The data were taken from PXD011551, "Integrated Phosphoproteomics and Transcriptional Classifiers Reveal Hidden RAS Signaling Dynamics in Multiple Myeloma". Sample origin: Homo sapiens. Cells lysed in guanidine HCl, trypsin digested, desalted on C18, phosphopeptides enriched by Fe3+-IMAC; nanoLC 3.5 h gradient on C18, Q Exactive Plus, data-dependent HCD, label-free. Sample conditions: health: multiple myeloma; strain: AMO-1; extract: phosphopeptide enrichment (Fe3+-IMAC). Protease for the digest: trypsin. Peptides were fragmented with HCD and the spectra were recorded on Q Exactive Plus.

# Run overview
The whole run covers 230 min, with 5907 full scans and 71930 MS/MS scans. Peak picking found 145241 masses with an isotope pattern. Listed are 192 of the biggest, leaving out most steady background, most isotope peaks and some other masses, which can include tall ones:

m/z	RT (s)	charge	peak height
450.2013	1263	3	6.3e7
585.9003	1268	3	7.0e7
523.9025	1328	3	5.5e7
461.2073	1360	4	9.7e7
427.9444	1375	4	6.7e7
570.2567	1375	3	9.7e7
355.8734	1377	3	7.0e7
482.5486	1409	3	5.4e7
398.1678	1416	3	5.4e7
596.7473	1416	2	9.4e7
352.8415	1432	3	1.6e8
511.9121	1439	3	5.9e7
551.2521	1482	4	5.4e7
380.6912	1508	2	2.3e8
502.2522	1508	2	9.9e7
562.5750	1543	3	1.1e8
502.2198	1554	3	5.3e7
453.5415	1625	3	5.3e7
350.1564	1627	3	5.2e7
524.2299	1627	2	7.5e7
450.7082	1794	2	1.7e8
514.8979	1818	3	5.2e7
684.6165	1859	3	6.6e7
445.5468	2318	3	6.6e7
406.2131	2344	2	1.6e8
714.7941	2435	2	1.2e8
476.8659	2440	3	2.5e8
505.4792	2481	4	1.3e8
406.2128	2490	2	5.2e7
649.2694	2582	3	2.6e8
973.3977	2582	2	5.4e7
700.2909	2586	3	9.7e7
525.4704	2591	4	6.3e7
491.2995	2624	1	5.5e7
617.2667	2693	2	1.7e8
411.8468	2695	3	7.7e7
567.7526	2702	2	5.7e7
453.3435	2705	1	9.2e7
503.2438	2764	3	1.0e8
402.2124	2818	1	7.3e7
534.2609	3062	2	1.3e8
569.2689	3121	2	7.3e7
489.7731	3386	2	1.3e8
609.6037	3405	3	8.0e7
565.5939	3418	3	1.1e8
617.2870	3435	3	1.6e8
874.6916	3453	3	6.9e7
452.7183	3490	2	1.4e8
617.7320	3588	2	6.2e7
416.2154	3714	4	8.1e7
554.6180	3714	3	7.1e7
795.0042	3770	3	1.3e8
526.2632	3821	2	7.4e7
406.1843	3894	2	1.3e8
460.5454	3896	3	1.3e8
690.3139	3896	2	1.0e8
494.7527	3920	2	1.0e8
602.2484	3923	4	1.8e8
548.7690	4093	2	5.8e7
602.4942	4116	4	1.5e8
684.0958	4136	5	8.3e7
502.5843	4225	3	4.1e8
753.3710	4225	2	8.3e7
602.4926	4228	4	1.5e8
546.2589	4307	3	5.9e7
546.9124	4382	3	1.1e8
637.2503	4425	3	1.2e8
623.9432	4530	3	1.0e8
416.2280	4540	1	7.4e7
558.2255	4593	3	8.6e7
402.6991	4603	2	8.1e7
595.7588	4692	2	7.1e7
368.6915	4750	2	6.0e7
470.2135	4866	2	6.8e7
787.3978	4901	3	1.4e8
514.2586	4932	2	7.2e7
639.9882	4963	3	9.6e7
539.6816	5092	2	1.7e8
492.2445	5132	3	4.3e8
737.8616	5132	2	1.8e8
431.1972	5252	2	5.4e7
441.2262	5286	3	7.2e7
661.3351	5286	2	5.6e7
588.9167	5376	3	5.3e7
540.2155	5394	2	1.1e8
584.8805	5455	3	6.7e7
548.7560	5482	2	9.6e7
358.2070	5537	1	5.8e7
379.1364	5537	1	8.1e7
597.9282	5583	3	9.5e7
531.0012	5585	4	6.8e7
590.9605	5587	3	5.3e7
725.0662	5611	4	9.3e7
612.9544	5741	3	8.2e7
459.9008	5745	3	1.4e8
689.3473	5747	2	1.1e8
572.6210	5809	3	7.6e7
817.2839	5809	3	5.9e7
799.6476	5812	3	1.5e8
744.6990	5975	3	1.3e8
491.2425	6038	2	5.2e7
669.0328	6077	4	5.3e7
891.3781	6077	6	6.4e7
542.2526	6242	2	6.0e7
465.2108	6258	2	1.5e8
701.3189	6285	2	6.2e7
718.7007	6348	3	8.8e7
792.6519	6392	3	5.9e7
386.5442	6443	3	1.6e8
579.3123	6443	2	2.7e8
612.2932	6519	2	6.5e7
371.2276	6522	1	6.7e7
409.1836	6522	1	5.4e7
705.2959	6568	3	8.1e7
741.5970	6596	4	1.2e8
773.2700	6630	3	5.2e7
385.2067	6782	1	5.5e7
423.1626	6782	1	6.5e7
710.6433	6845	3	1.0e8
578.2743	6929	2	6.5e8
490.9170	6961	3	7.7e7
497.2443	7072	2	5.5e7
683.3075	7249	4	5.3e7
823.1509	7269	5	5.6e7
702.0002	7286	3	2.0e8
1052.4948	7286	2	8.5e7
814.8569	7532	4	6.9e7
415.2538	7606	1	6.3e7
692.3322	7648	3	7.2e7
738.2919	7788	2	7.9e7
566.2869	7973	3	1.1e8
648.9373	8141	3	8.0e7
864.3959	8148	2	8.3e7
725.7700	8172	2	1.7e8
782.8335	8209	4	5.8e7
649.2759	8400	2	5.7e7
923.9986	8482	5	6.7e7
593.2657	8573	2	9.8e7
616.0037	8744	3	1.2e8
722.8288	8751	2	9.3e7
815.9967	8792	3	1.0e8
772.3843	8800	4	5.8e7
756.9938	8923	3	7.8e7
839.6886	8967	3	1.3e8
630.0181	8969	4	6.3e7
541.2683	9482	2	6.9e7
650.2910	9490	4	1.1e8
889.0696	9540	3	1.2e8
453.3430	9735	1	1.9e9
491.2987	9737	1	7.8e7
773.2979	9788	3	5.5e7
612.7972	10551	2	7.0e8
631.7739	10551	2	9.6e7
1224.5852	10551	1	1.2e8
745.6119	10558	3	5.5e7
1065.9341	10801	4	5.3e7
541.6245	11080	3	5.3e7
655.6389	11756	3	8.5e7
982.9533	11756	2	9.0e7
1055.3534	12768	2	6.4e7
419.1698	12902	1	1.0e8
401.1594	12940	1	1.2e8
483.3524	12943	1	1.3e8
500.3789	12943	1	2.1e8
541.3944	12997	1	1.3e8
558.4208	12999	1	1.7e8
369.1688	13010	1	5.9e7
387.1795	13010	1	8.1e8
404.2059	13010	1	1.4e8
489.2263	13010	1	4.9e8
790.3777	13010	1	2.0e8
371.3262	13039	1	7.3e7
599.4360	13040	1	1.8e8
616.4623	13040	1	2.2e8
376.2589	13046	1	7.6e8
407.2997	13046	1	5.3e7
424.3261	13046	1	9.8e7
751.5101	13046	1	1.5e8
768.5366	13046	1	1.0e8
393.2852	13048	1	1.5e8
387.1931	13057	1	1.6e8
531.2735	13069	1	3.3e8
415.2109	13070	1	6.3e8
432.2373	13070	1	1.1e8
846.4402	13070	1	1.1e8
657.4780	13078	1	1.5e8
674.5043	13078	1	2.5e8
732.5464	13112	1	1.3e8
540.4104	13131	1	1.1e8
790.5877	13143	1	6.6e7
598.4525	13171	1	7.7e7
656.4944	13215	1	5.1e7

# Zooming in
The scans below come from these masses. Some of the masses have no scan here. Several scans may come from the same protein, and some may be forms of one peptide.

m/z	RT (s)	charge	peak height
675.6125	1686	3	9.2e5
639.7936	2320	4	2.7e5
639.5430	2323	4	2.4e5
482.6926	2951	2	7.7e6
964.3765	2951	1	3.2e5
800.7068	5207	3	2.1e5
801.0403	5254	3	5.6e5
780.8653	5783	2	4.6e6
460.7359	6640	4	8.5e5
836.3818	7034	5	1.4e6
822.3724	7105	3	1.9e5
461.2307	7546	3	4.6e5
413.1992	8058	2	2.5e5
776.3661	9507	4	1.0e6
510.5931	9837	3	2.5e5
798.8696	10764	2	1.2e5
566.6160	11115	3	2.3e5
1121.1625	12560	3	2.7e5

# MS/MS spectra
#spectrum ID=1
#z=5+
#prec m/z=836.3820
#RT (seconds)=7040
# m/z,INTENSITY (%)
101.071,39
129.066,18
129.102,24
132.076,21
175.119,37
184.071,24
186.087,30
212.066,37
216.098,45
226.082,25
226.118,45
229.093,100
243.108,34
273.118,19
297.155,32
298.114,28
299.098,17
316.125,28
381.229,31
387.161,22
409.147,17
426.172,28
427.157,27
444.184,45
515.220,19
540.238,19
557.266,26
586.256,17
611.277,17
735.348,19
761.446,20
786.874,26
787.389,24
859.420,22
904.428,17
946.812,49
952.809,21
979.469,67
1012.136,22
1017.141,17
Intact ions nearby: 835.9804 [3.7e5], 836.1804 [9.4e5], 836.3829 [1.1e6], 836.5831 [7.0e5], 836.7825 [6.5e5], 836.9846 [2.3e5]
Annotated peaks:
- y1+, 175.119
- y6+, 859.420
- b2+, 229.093
- b3+, 316.125
- b4+, 444.184
- b5+, 557.266
- y6-H3PO4+, 761.446
- y6-H3PO4++, 381.229
- y14-H3PO4++, 786.874
- b2-NH3+, 212.066
- b3-H2O+, 298.114
- b3-NH3+, 299.098
- b4-H2O+, 426.172
- b4-NH3+, 427.157
- b5-NH3+, 540.238
- b6-NH3+, 611.277
- int(AG), 129.066
- int(GQ), 186.087
- int(SQ), 216.098
- int(QP), 226.118
- int(QN), 243.108
- int(SGQ), 273.118
- int(PQA), 297.155
- int(SGQN), 387.161
- imm. Q, 101.071
Match: NNSQIASGQNQPQAAAGSHQLSMGQPHNAAGPS[+79.9663]PHT[+79.9663]LRR at M+2
Match confidence: doubtful
Other contenders: none in contention
Source protein: Rho GTPase-activating protein 17 (ARHGAP17, Q68EM7), if the peptide is right

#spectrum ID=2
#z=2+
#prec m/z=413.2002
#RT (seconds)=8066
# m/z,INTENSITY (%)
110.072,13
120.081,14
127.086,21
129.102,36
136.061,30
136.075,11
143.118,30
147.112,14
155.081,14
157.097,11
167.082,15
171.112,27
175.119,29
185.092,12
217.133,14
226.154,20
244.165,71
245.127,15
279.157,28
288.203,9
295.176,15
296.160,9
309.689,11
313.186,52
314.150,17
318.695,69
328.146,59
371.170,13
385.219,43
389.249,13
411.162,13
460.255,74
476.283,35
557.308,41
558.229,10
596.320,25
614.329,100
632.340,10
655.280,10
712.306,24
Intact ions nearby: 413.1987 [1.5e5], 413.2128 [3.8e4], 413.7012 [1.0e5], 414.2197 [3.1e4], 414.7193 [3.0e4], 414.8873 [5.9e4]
Annotated peaks:
- y1+, 147.112
- y2+, 244.165
- y3+, 411.162
- y4+, 558.229
- y5+, 655.280
- y5++, 328.146
- y6+, 712.306
- b2+, 171.112
- y1-H2O+, 129.102
- y2-H2O+, 226.154
- y3-H3PO4+, 313.186
- y4-H3PO4+, 460.255
- y5-H3PO4+, 557.308
- y5-H3PO4++, 279.157
- y6-H3PO4+, 614.329
- a2+, 143.118
- int(GP-CO), 127.086
- int(GP), 155.081
- int(PF-CO), 217.133
- int(PF), 245.127
- imm. F, 120.081
Match: LGPFS[+79.9663]PK
Match confidence: confident
Other contenders: none in contention
Source protein: Zinc finger protein 296 (ZNF296, Q8WUU4)

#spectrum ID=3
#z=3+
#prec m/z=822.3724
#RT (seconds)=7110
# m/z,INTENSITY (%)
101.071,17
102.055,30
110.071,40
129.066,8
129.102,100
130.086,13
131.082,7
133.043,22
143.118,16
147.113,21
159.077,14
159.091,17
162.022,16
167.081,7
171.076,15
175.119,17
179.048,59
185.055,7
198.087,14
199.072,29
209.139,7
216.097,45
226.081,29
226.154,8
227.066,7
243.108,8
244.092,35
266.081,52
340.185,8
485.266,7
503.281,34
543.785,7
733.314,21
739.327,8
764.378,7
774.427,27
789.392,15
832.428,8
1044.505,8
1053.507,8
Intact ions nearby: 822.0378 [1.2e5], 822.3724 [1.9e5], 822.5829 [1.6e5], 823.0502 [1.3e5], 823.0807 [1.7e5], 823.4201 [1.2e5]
Annotated peaks:
- y1+, 179.048
- y2+, 266.081
- y6+, 733.314
- y9++, 543.785
- y18++, 1053.507
- b2+, 244.092
- y15-H3PO4++, 832.428
- y18-H2O++, 1044.505
- b2-H2O+, 226.081
- b2-NH3+, 227.066
- a2+, 216.097
- int(PLE), 340.185
- imm. Q, 101.071
- imm. E, 102.055
- imm. C(cam), 133.043
- imm. W, 159.091
Match: NEDGTWPRGPST[+79.9663]PKKPLEQSC[+57.0215] at M+1
Match confidence: tentative
Other contenders: NEDGTWPRGPS[+79.9663]TPKKPLEQSC[+57.0215] at M+1 (doubtful)
Source protein: Isoform 4 of Ubiquitin carboxyl-terminal hydrolase 15 (USP15, Q9Y4E8-4)

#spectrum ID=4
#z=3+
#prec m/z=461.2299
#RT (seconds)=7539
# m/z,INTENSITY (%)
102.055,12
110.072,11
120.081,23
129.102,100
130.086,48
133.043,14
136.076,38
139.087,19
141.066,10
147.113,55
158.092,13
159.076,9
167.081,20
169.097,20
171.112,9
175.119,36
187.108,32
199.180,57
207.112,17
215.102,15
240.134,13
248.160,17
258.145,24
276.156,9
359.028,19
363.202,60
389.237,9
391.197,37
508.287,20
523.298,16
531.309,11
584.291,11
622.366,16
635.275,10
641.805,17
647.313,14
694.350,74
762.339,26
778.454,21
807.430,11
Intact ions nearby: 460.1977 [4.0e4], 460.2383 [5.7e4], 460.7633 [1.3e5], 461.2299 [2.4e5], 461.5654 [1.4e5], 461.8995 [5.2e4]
Annotated peaks:
- y1+, 147.113
- y2+, 248.160
- y9++, 584.291
- y10++, 641.805
- b2+, 215.102
- y1-H2O+, 129.102
- y1-NH3+, 130.086
- a2+, 187.108
- imm. E, 102.055
- imm. F, 120.081
- imm. C(cam), 133.043
Match: VDVFREDLC[+57.0215]TK
Match confidence: leaning
Other contenders: none in contention
Source protein: Proteasome activator complex subunit 1 (PSME1, Q06323), if the peptide is right

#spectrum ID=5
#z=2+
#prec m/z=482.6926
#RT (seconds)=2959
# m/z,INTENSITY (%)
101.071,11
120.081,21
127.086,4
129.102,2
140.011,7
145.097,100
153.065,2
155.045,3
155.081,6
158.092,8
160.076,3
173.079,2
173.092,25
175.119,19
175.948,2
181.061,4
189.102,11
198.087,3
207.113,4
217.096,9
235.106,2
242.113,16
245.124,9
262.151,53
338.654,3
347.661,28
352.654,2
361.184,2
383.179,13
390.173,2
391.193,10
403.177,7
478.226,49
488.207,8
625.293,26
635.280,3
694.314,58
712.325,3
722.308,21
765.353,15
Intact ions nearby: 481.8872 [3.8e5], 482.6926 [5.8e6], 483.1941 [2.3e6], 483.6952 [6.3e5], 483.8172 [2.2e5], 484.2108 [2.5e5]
Annotated peaks:
- y1+, 175.119
- y2+, 262.151
- y3+, 391.193
- y4+, 478.226
- y5+, 625.293
- b2+, 173.092
- y1-NH3+, 158.092
- y2-NH3+, 245.124
- y6-H3PO4+, 694.314
- y6-H3PO4++, 347.661
- y7-H3PO4+, 765.353
- y7-H3PO4++, 383.179
- b2-H2O+, 155.081
- b3-H3PO4+, 242.113
- a2+, 145.097
- int(FS-CO), 207.113
- int(FS-H2O), 217.096
- int(FS), 235.106
- imm. F, 120.081
Match: TAS[+79.9663]FSESR
Match confidence: confident
Other contenders: none in contention
Source protein: ATP-citrate synthase (ACLY, P53396)

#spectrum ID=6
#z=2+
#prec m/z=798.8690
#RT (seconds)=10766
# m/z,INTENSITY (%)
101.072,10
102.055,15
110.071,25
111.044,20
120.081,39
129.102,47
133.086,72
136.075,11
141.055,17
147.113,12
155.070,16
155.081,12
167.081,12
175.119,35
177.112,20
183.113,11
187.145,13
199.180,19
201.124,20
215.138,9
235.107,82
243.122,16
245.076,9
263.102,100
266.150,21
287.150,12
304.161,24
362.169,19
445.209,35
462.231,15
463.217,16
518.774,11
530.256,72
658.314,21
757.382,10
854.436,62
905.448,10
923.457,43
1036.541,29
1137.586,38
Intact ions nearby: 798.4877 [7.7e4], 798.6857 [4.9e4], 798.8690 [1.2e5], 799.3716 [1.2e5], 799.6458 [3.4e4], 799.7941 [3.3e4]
Annotated peaks:
- y1+, 175.119
- y2+, 304.161
- y4+, 530.256
- y5+, 658.314
- y6+, 757.382
- y7+, 854.436
- b2+, 263.102
- b3+, 362.169
- b4+, 463.217
- y8-H3PO4+, 923.457
- y8-H3PO4++, 462.231
- y9-H3PO4+, 1036.541
- y9-H3PO4++, 518.774
- y10-H3PO4+, 1137.586
- b4-H2O+, 445.209
- a2+, 235.107
- int(VT-H2O), 183.113
- int(TI-CO), 187.145
- int(VT), 201.124
- int(TI), 215.138
- imm. Q, 101.072
- imm. E, 102.055
- imm. F, 120.081
Match: DFVTIS[+79.9663]PVQPEER
Match confidence: confident
Other contenders: none in contention
Source protein: ATP-dependent DNA helicase PIF1 (PIF1, Q9H611)

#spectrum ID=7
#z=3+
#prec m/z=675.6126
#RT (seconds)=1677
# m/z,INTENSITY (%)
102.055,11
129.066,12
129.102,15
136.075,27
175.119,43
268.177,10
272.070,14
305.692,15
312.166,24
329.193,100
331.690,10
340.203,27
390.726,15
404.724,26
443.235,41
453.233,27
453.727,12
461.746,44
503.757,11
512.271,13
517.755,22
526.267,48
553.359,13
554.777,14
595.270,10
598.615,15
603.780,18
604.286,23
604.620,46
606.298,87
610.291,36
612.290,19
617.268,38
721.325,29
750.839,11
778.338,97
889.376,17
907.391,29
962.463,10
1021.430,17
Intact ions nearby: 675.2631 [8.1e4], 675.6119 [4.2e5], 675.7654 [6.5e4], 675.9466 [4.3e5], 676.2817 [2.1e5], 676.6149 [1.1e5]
Annotated peaks: nothing assigned
Match: not identified

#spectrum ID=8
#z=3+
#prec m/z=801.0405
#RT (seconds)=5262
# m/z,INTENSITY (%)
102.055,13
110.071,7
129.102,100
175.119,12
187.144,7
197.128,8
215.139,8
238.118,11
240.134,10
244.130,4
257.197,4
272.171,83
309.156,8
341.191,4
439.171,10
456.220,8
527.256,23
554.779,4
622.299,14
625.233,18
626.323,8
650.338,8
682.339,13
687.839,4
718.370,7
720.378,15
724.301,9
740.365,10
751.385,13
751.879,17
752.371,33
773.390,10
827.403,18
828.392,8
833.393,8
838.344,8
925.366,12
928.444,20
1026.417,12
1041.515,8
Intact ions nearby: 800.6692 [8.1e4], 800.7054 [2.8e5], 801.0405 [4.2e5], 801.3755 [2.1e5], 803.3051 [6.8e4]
Annotated peaks:
- y1+, 175.119
- y2+, 272.171
- y3+, 439.171
- y5+, 625.233
- y6+, 724.301
- y7+, 838.344
- y8+, 925.366
- y9+, 1026.417
- b7+, 718.370
- b8+, 833.393
- b14++, 687.839
- y3-H3PO4+, 341.191
- y4-H3PO4+, 456.220
- y5-H3PO4+, 527.256
- y6-H3PO4+, 626.323
- y7-H3PO4+, 740.365
- y8-H3PO4+, 827.403
- y9-H3PO4+, 928.444
- y10-H3PO4+, 1041.515
- b13-H2O++, 622.299
- int(TL-CO), 187.144
- int(TL-H2O), 197.128
- int(TL), 215.139
- int(KK), 257.197
- imm. E, 102.055
Match: SSKKGTEN[+0.9840]GVNGTLTSNVADS[+79.9663]PR at M+1
Match confidence: leaning
Other contenders: SSKKGTENGVN[+0.9840]GTLTSNVADS[+79.9663]PR at M+1 (doubtful)
Source protein: Translocating chain-associated membrane protein 1 (TRAM1, Q15629)

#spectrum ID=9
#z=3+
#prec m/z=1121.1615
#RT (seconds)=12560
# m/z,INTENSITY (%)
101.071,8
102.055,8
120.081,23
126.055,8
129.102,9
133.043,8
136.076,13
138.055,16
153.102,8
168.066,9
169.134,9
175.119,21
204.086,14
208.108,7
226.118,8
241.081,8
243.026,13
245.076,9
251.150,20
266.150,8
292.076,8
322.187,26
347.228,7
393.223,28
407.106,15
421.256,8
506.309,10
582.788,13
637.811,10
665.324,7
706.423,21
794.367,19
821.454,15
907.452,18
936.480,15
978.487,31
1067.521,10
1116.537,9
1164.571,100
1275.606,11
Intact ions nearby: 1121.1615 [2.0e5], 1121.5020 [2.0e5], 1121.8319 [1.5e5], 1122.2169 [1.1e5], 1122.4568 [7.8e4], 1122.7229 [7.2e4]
Annotated peaks: nothing assigned
Match: not identified

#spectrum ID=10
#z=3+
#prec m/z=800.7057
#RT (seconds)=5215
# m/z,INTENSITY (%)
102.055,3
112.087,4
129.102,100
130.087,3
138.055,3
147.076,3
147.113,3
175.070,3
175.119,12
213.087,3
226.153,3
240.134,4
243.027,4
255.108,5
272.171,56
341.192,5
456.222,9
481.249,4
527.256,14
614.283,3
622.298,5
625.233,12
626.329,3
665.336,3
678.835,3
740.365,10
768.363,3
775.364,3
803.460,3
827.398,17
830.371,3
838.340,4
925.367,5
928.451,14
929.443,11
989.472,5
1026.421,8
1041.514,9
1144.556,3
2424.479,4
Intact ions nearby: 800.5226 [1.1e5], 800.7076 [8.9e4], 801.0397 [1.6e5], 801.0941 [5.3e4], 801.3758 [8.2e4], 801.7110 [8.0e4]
Annotated peaks:
- y1+, 175.119
- y2+, 272.171
- y5+, 625.233
- y7+, 838.340
- y8+, 925.367
- y9+, 1026.421
- b2+, 175.070
- b10+, 989.472
- y3-H3PO4+, 341.192
- y4-H3PO4+, 456.222
- y5-H3PO4+, 527.256
- y6-H3PO4+, 626.329
- y7-H3PO4+, 740.365
- y8-H3PO4+, 827.398
- y9-H3PO4+, 928.451
- y10-H3PO4+, 1041.514
- b13-H2O++, 622.298
- b14-H2O++, 678.835
- a2+, 147.076
- imm. E, 102.055
- imm. R-NH3, 112.087
Match: SSKKGTEN[+0.9840]GVNGTLTSNVADS[+79.9663]PR
Match confidence: leaning
Other contenders: SSKKGTENGVN[+0.9840]GTLTSNVADS[+79.9663]PR (doubtful)
Source protein: Translocating chain-associated membrane protein 1 (TRAM1, Q15629)

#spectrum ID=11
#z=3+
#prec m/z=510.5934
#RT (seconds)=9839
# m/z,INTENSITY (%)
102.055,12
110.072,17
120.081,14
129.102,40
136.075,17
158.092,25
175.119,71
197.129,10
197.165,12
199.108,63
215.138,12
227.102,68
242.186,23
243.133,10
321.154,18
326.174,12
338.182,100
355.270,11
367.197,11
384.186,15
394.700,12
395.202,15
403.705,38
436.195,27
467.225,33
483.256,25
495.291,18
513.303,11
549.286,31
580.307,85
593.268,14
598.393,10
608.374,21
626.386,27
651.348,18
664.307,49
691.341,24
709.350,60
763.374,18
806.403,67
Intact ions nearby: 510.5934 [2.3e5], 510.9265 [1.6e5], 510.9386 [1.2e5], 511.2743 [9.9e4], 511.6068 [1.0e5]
Annotated peaks:
- y1+, 175.119
- y2+, 338.182
- y3+, 467.225
- y4+, 580.307
- y5+, 709.350
- y6+, 806.403
- y6++, 403.705
- b2+, 242.186
- y1-NH3+, 158.092
- y2-NH3+, 321.154
- y5-H2O+, 691.341
- y6-H2O++, 394.700
- b5-H3PO4+, 513.303
- b5-H2O+, 593.268
- b6-H3PO4+, 626.386
- int(PE-CO), 199.108
- int(TL), 215.138
- int(PE), 227.102
- int(EI), 243.133
- imm. E, 102.055
- imm. Y, 136.075
Match: KLS[+79.9663]TTLPEIEYR
Match confidence: leaning
Other contenders: KLST[+79.9663]TLPEIEYR (doubtful); KLSTT[+79.9663]LPEIEYR (doubtful)
Source protein: Macoilin (MACO1, Q8N5G2)
Likely co-fragmented peptide: VPTANVSVVDLTC[+57.0215]R, 3+, precursor 510.94. Ions: b2+ 197.129, y3+ 436.195, b5+ 483.256, y5+ 664.307, y6+ 763.374

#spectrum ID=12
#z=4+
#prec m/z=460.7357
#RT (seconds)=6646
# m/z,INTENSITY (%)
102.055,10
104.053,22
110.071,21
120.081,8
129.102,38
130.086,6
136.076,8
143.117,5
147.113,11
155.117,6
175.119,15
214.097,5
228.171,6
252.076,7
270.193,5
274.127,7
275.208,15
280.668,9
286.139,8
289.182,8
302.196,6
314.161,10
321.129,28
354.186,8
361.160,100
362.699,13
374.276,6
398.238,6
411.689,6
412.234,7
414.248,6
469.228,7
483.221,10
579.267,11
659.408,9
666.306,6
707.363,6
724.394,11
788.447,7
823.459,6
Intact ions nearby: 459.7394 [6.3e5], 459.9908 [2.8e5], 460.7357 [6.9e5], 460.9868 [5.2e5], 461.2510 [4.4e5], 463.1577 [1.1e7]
Annotated peaks:
- y1+, 147.113
- y2+, 275.208
- y3+, 374.276
- y6+, 659.408
- y7+, 788.447
- b7++, 411.689
- y1-H2O+, 129.102
- y1-NH3+, 130.086
- b7-H3PO4+, 724.394
- b7-H3PO4++, 362.699
- b8-H3PO4+, 823.459
- b8-H3PO4++, 412.234
- int(GDL), 286.139
- imm. E, 102.055
- imm. M, 104.053
Match: KRPAS[+79.9663]MAVMEGDLVKK
Match confidence: fairly confident
Other contenders: none in contention
Source protein: Rho GTPase-activating protein 17 (ARHGAP17, Q68EM7)

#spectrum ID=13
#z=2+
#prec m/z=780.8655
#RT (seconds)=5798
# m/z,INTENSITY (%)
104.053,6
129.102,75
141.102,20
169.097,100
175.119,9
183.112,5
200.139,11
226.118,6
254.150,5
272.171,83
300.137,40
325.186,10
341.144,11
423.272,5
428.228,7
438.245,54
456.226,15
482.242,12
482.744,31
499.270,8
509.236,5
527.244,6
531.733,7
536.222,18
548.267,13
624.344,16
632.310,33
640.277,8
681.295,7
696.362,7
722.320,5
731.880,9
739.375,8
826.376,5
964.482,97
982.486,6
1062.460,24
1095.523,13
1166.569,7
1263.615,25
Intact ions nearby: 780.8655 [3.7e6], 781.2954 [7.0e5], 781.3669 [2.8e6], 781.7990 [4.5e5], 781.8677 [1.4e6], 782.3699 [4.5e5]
Annotated peaks:
- y1+, 175.119
- y2+, 272.171
- y4+, 536.222
- y6+, 722.320
- y9+, 1062.460
- y9++, 531.733
- y12++, 681.295
- b2+, 200.139
- b5+, 499.270
- y4-H3PO4+, 438.245
- y6-H3PO4+, 624.344
- y7-H3PO4+, 739.375
- y9-H3PO4+, 964.482
- y9-H3PO4++, 482.744
- y10-H3PO4+, 1095.523
- y10-H3PO4++, 548.267
- y11-H3PO4+, 1166.569
- y12-H3PO4+, 1263.615
- y12-H3PO4++, 632.310
- y13-H3PO4++, 696.362
- b2-NH3+, 183.112
- b5-NH3+, 482.242
- p-H3PO4++, 731.880
- int(PA-CO), 141.102
- int(PA), 169.097
- int(PQ), 226.118
- int(PAM), 300.137
- int(PQD), 341.144
- int(PQDSV), 527.244
- int(PAMPQD), 640.277
- imm. M, 104.053
Match: AKPAMPQDSVPS[+79.9663]PR
Match confidence: confident
Other contenders: none in contention
Source protein: ATP-citrate synthase (ACLY, P53396)

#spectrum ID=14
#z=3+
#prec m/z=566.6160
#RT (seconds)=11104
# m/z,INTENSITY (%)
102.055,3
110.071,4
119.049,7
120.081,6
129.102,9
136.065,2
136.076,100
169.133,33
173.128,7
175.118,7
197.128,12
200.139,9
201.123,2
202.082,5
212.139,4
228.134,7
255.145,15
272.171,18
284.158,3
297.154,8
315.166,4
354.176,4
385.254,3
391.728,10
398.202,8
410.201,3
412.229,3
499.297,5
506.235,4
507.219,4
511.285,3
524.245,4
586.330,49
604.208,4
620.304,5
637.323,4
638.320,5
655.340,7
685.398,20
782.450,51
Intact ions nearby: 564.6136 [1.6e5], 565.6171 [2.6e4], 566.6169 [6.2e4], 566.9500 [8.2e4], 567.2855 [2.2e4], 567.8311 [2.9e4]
Annotated peaks:
- y1+, 175.118
- y2+, 272.171
- y3+, 385.254
- y4+, 499.297
- y5+, 586.330
- y6+, 685.398
- y7+, 782.450
- y7++, 391.728
- y10++, 620.304
- b2+, 228.134
- b3+, 315.166
- y2-NH3+, 255.145
- b3-H2O+, 297.154
- b4-H2O+, 354.176
- b7-H3PO4+, 655.340
- a2+, 200.139
- int(PV-CO), 169.133
- int(LS-CO), 173.128
- int(PV), 197.128
- int(LS), 201.123
- int(SN), 202.082
- int(PVS), 284.158
- int(PVSN), 398.202
- int(PVSNI), 511.285
- imm. Y, 136.076
Match: NLSGST[+79.9663]LYPVSNIPR
Match confidence: tentative
Other contenders: NLSGS[+79.9663]TLYPVSNIPR (doubtful); NLSGSTLY[+79.9663]PVSNIPR (doubtful); NLS[+79.9663]GSTLYPVSNIPR (doubtful)
Source protein: DNA-binding protein RFX7 (RFX7, Q2KHR2)

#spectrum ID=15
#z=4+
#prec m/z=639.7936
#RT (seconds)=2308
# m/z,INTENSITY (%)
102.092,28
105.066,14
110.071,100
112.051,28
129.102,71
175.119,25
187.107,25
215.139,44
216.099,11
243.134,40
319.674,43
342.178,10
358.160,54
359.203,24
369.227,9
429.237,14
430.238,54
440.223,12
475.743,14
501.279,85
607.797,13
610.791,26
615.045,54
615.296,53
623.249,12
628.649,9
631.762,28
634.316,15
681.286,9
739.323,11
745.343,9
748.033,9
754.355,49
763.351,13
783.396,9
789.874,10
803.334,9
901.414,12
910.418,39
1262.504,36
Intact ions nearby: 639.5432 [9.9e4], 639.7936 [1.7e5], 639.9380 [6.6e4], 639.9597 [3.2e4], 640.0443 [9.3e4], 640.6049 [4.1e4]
Annotated peaks:
- y1+, 175.119
- y3+, 359.203
- y4+, 430.238
- y5+, 501.279
- y6++, 319.674
- y9++, 440.223
- y10++, 475.743
- y19+++, 634.316
- b2+, 216.099
- b16++, 803.334
- y3-NH3+, 342.178
- b16-H3PO4++, 754.355
- b17-H3PO4++, 789.874
- b20-H3PO4++, 910.418
- p-H3PO4++++, 615.045
- imm. H, 110.071
- p-H3PO4++++ iso1, 615.296
Match: SQGAGSS[+79.9663]PRRPQGGSDAPSGHAAPSR at M+1
Match confidence: tentative
Other contenders: S[+79.9663]QGAGSSPRRPQGGSDAPSGHAAPSR at M+1 (doubtful); SQGAGS[+79.9663]SPRRPQGGSDAPSGHAAPSR at M+1 (doubtful); SQGAGSSPRRPQGGS[+79.9663]DAPSGHAAPSR at M+1 (doubtful)
Source protein: Isoform 2 of Zinc finger protein 414 (ZNF414, Q96IQ9-2)

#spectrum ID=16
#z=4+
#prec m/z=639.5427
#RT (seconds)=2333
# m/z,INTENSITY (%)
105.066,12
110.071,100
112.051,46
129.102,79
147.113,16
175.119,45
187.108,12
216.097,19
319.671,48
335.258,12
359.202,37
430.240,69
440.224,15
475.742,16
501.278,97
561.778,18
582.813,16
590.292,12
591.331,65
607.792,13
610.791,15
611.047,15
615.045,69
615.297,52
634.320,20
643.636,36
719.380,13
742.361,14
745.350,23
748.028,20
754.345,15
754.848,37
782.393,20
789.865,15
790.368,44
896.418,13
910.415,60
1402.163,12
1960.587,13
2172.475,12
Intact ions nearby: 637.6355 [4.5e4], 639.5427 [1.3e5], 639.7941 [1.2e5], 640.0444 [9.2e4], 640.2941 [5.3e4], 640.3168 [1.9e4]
Annotated peaks:
- y1+, 175.119
- y3+, 359.202
- y4+, 430.240
- y5+, 501.278
- y6++, 319.671
- y8+, 782.393
- y9++, 440.224
- y10++, 475.742
- y19+++, 634.320
- b2+, 216.097
- b16-H3PO4++, 754.345
- b17-H3PO4++, 789.865
- b20-H3PO4++, 910.415
- p-H3PO4++++, 615.045
- imm. H, 110.071
- p-H3PO4++++ iso1, 615.297
Match: SQGAGSS[+79.9663]PRRPQGGSDAPSGHAAPSR
Match confidence: tentative
Other contenders: SQGAGS[+79.9663]SPRRPQGGSDAPSGHAAPSR (doubtful); SQGAGSSPRRPQGGS[+79.9663]DAPSGHAAPSR (doubtful); S[+79.9663]QGAGSSPRRPQGGSDAPSGHAAPSR (doubtful)
Source protein: Isoform 2 of Zinc finger protein 414 (ZNF414, Q96IQ9-2)

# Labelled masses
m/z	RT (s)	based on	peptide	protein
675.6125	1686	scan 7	unknown	-
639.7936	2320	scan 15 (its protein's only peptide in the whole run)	SQGAGSS[+79.9663]PRRPQGGSDAPSGHAAPSR at M+1 (site uncertain)	ZNF414 (rests on one peptide)
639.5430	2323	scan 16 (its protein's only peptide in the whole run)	SQGAGSS[+79.9663]PRRPQGGSDAPSGHAAPSR (site uncertain)	ZNF414 (rests on one peptide)
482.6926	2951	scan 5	TAS[+79.9663]FSESR	ACLY
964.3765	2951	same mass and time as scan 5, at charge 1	TAS[+79.9663]FSESR	ACLY
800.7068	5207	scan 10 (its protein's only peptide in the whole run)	SSKKGTEN[+0.9840]GVNGTLTSNVADS[+79.9663]PR (uncertain)	TRAM1 (rests on one peptide)
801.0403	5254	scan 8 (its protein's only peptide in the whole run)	SSKKGTEN[+0.9840]GVNGTLTSNVADS[+79.9663]PR at M+1 (uncertain)	TRAM1 (rests on one peptide)
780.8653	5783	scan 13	AKPAMPQDSVPS[+79.9663]PR	ACLY
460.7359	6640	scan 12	KRPAS[+79.9663]MAVMEGDLVKK	ARHGAP17
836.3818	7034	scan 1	NNSQIASGQNQPQAAAGSHQLSMGQPHNAAGPS[+79.9663]PHT[+79.9663]LRR at M+2 (only a guess)	ARHGAP17, if the peptide is right
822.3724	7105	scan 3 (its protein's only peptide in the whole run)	NEDGTWPRGPST[+79.9663]PKKPLEQSC[+57.0215] at M+1 (site uncertain)	USP15 (rests on one peptide)
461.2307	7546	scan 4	VDVFREDLC[+57.0215]TK (uncertain)	PSME1, if the peptide is right
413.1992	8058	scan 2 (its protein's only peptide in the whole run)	LGPFS[+79.9663]PK	ZNF296 (rests on one peptide)
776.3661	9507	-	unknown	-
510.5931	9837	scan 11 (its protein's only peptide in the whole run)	KLS[+79.9663]TTLPEIEYR (site uncertain)	MACO1 (rests on one peptide)
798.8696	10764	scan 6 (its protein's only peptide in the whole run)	DFVTIS[+79.9663]PVQPEER	PIF1 (rests on one peptide)
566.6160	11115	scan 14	NLSGST[+79.9663]LYPVSNIPR (site uncertain)	RFX7
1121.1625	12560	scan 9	unknown	-

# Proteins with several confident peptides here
- Scans 5 and 13: 2 peptides of ATP-citrate synthase (ACLY, P53396). These scans cover residues 453-460 and 470-483 of its 1101 residues.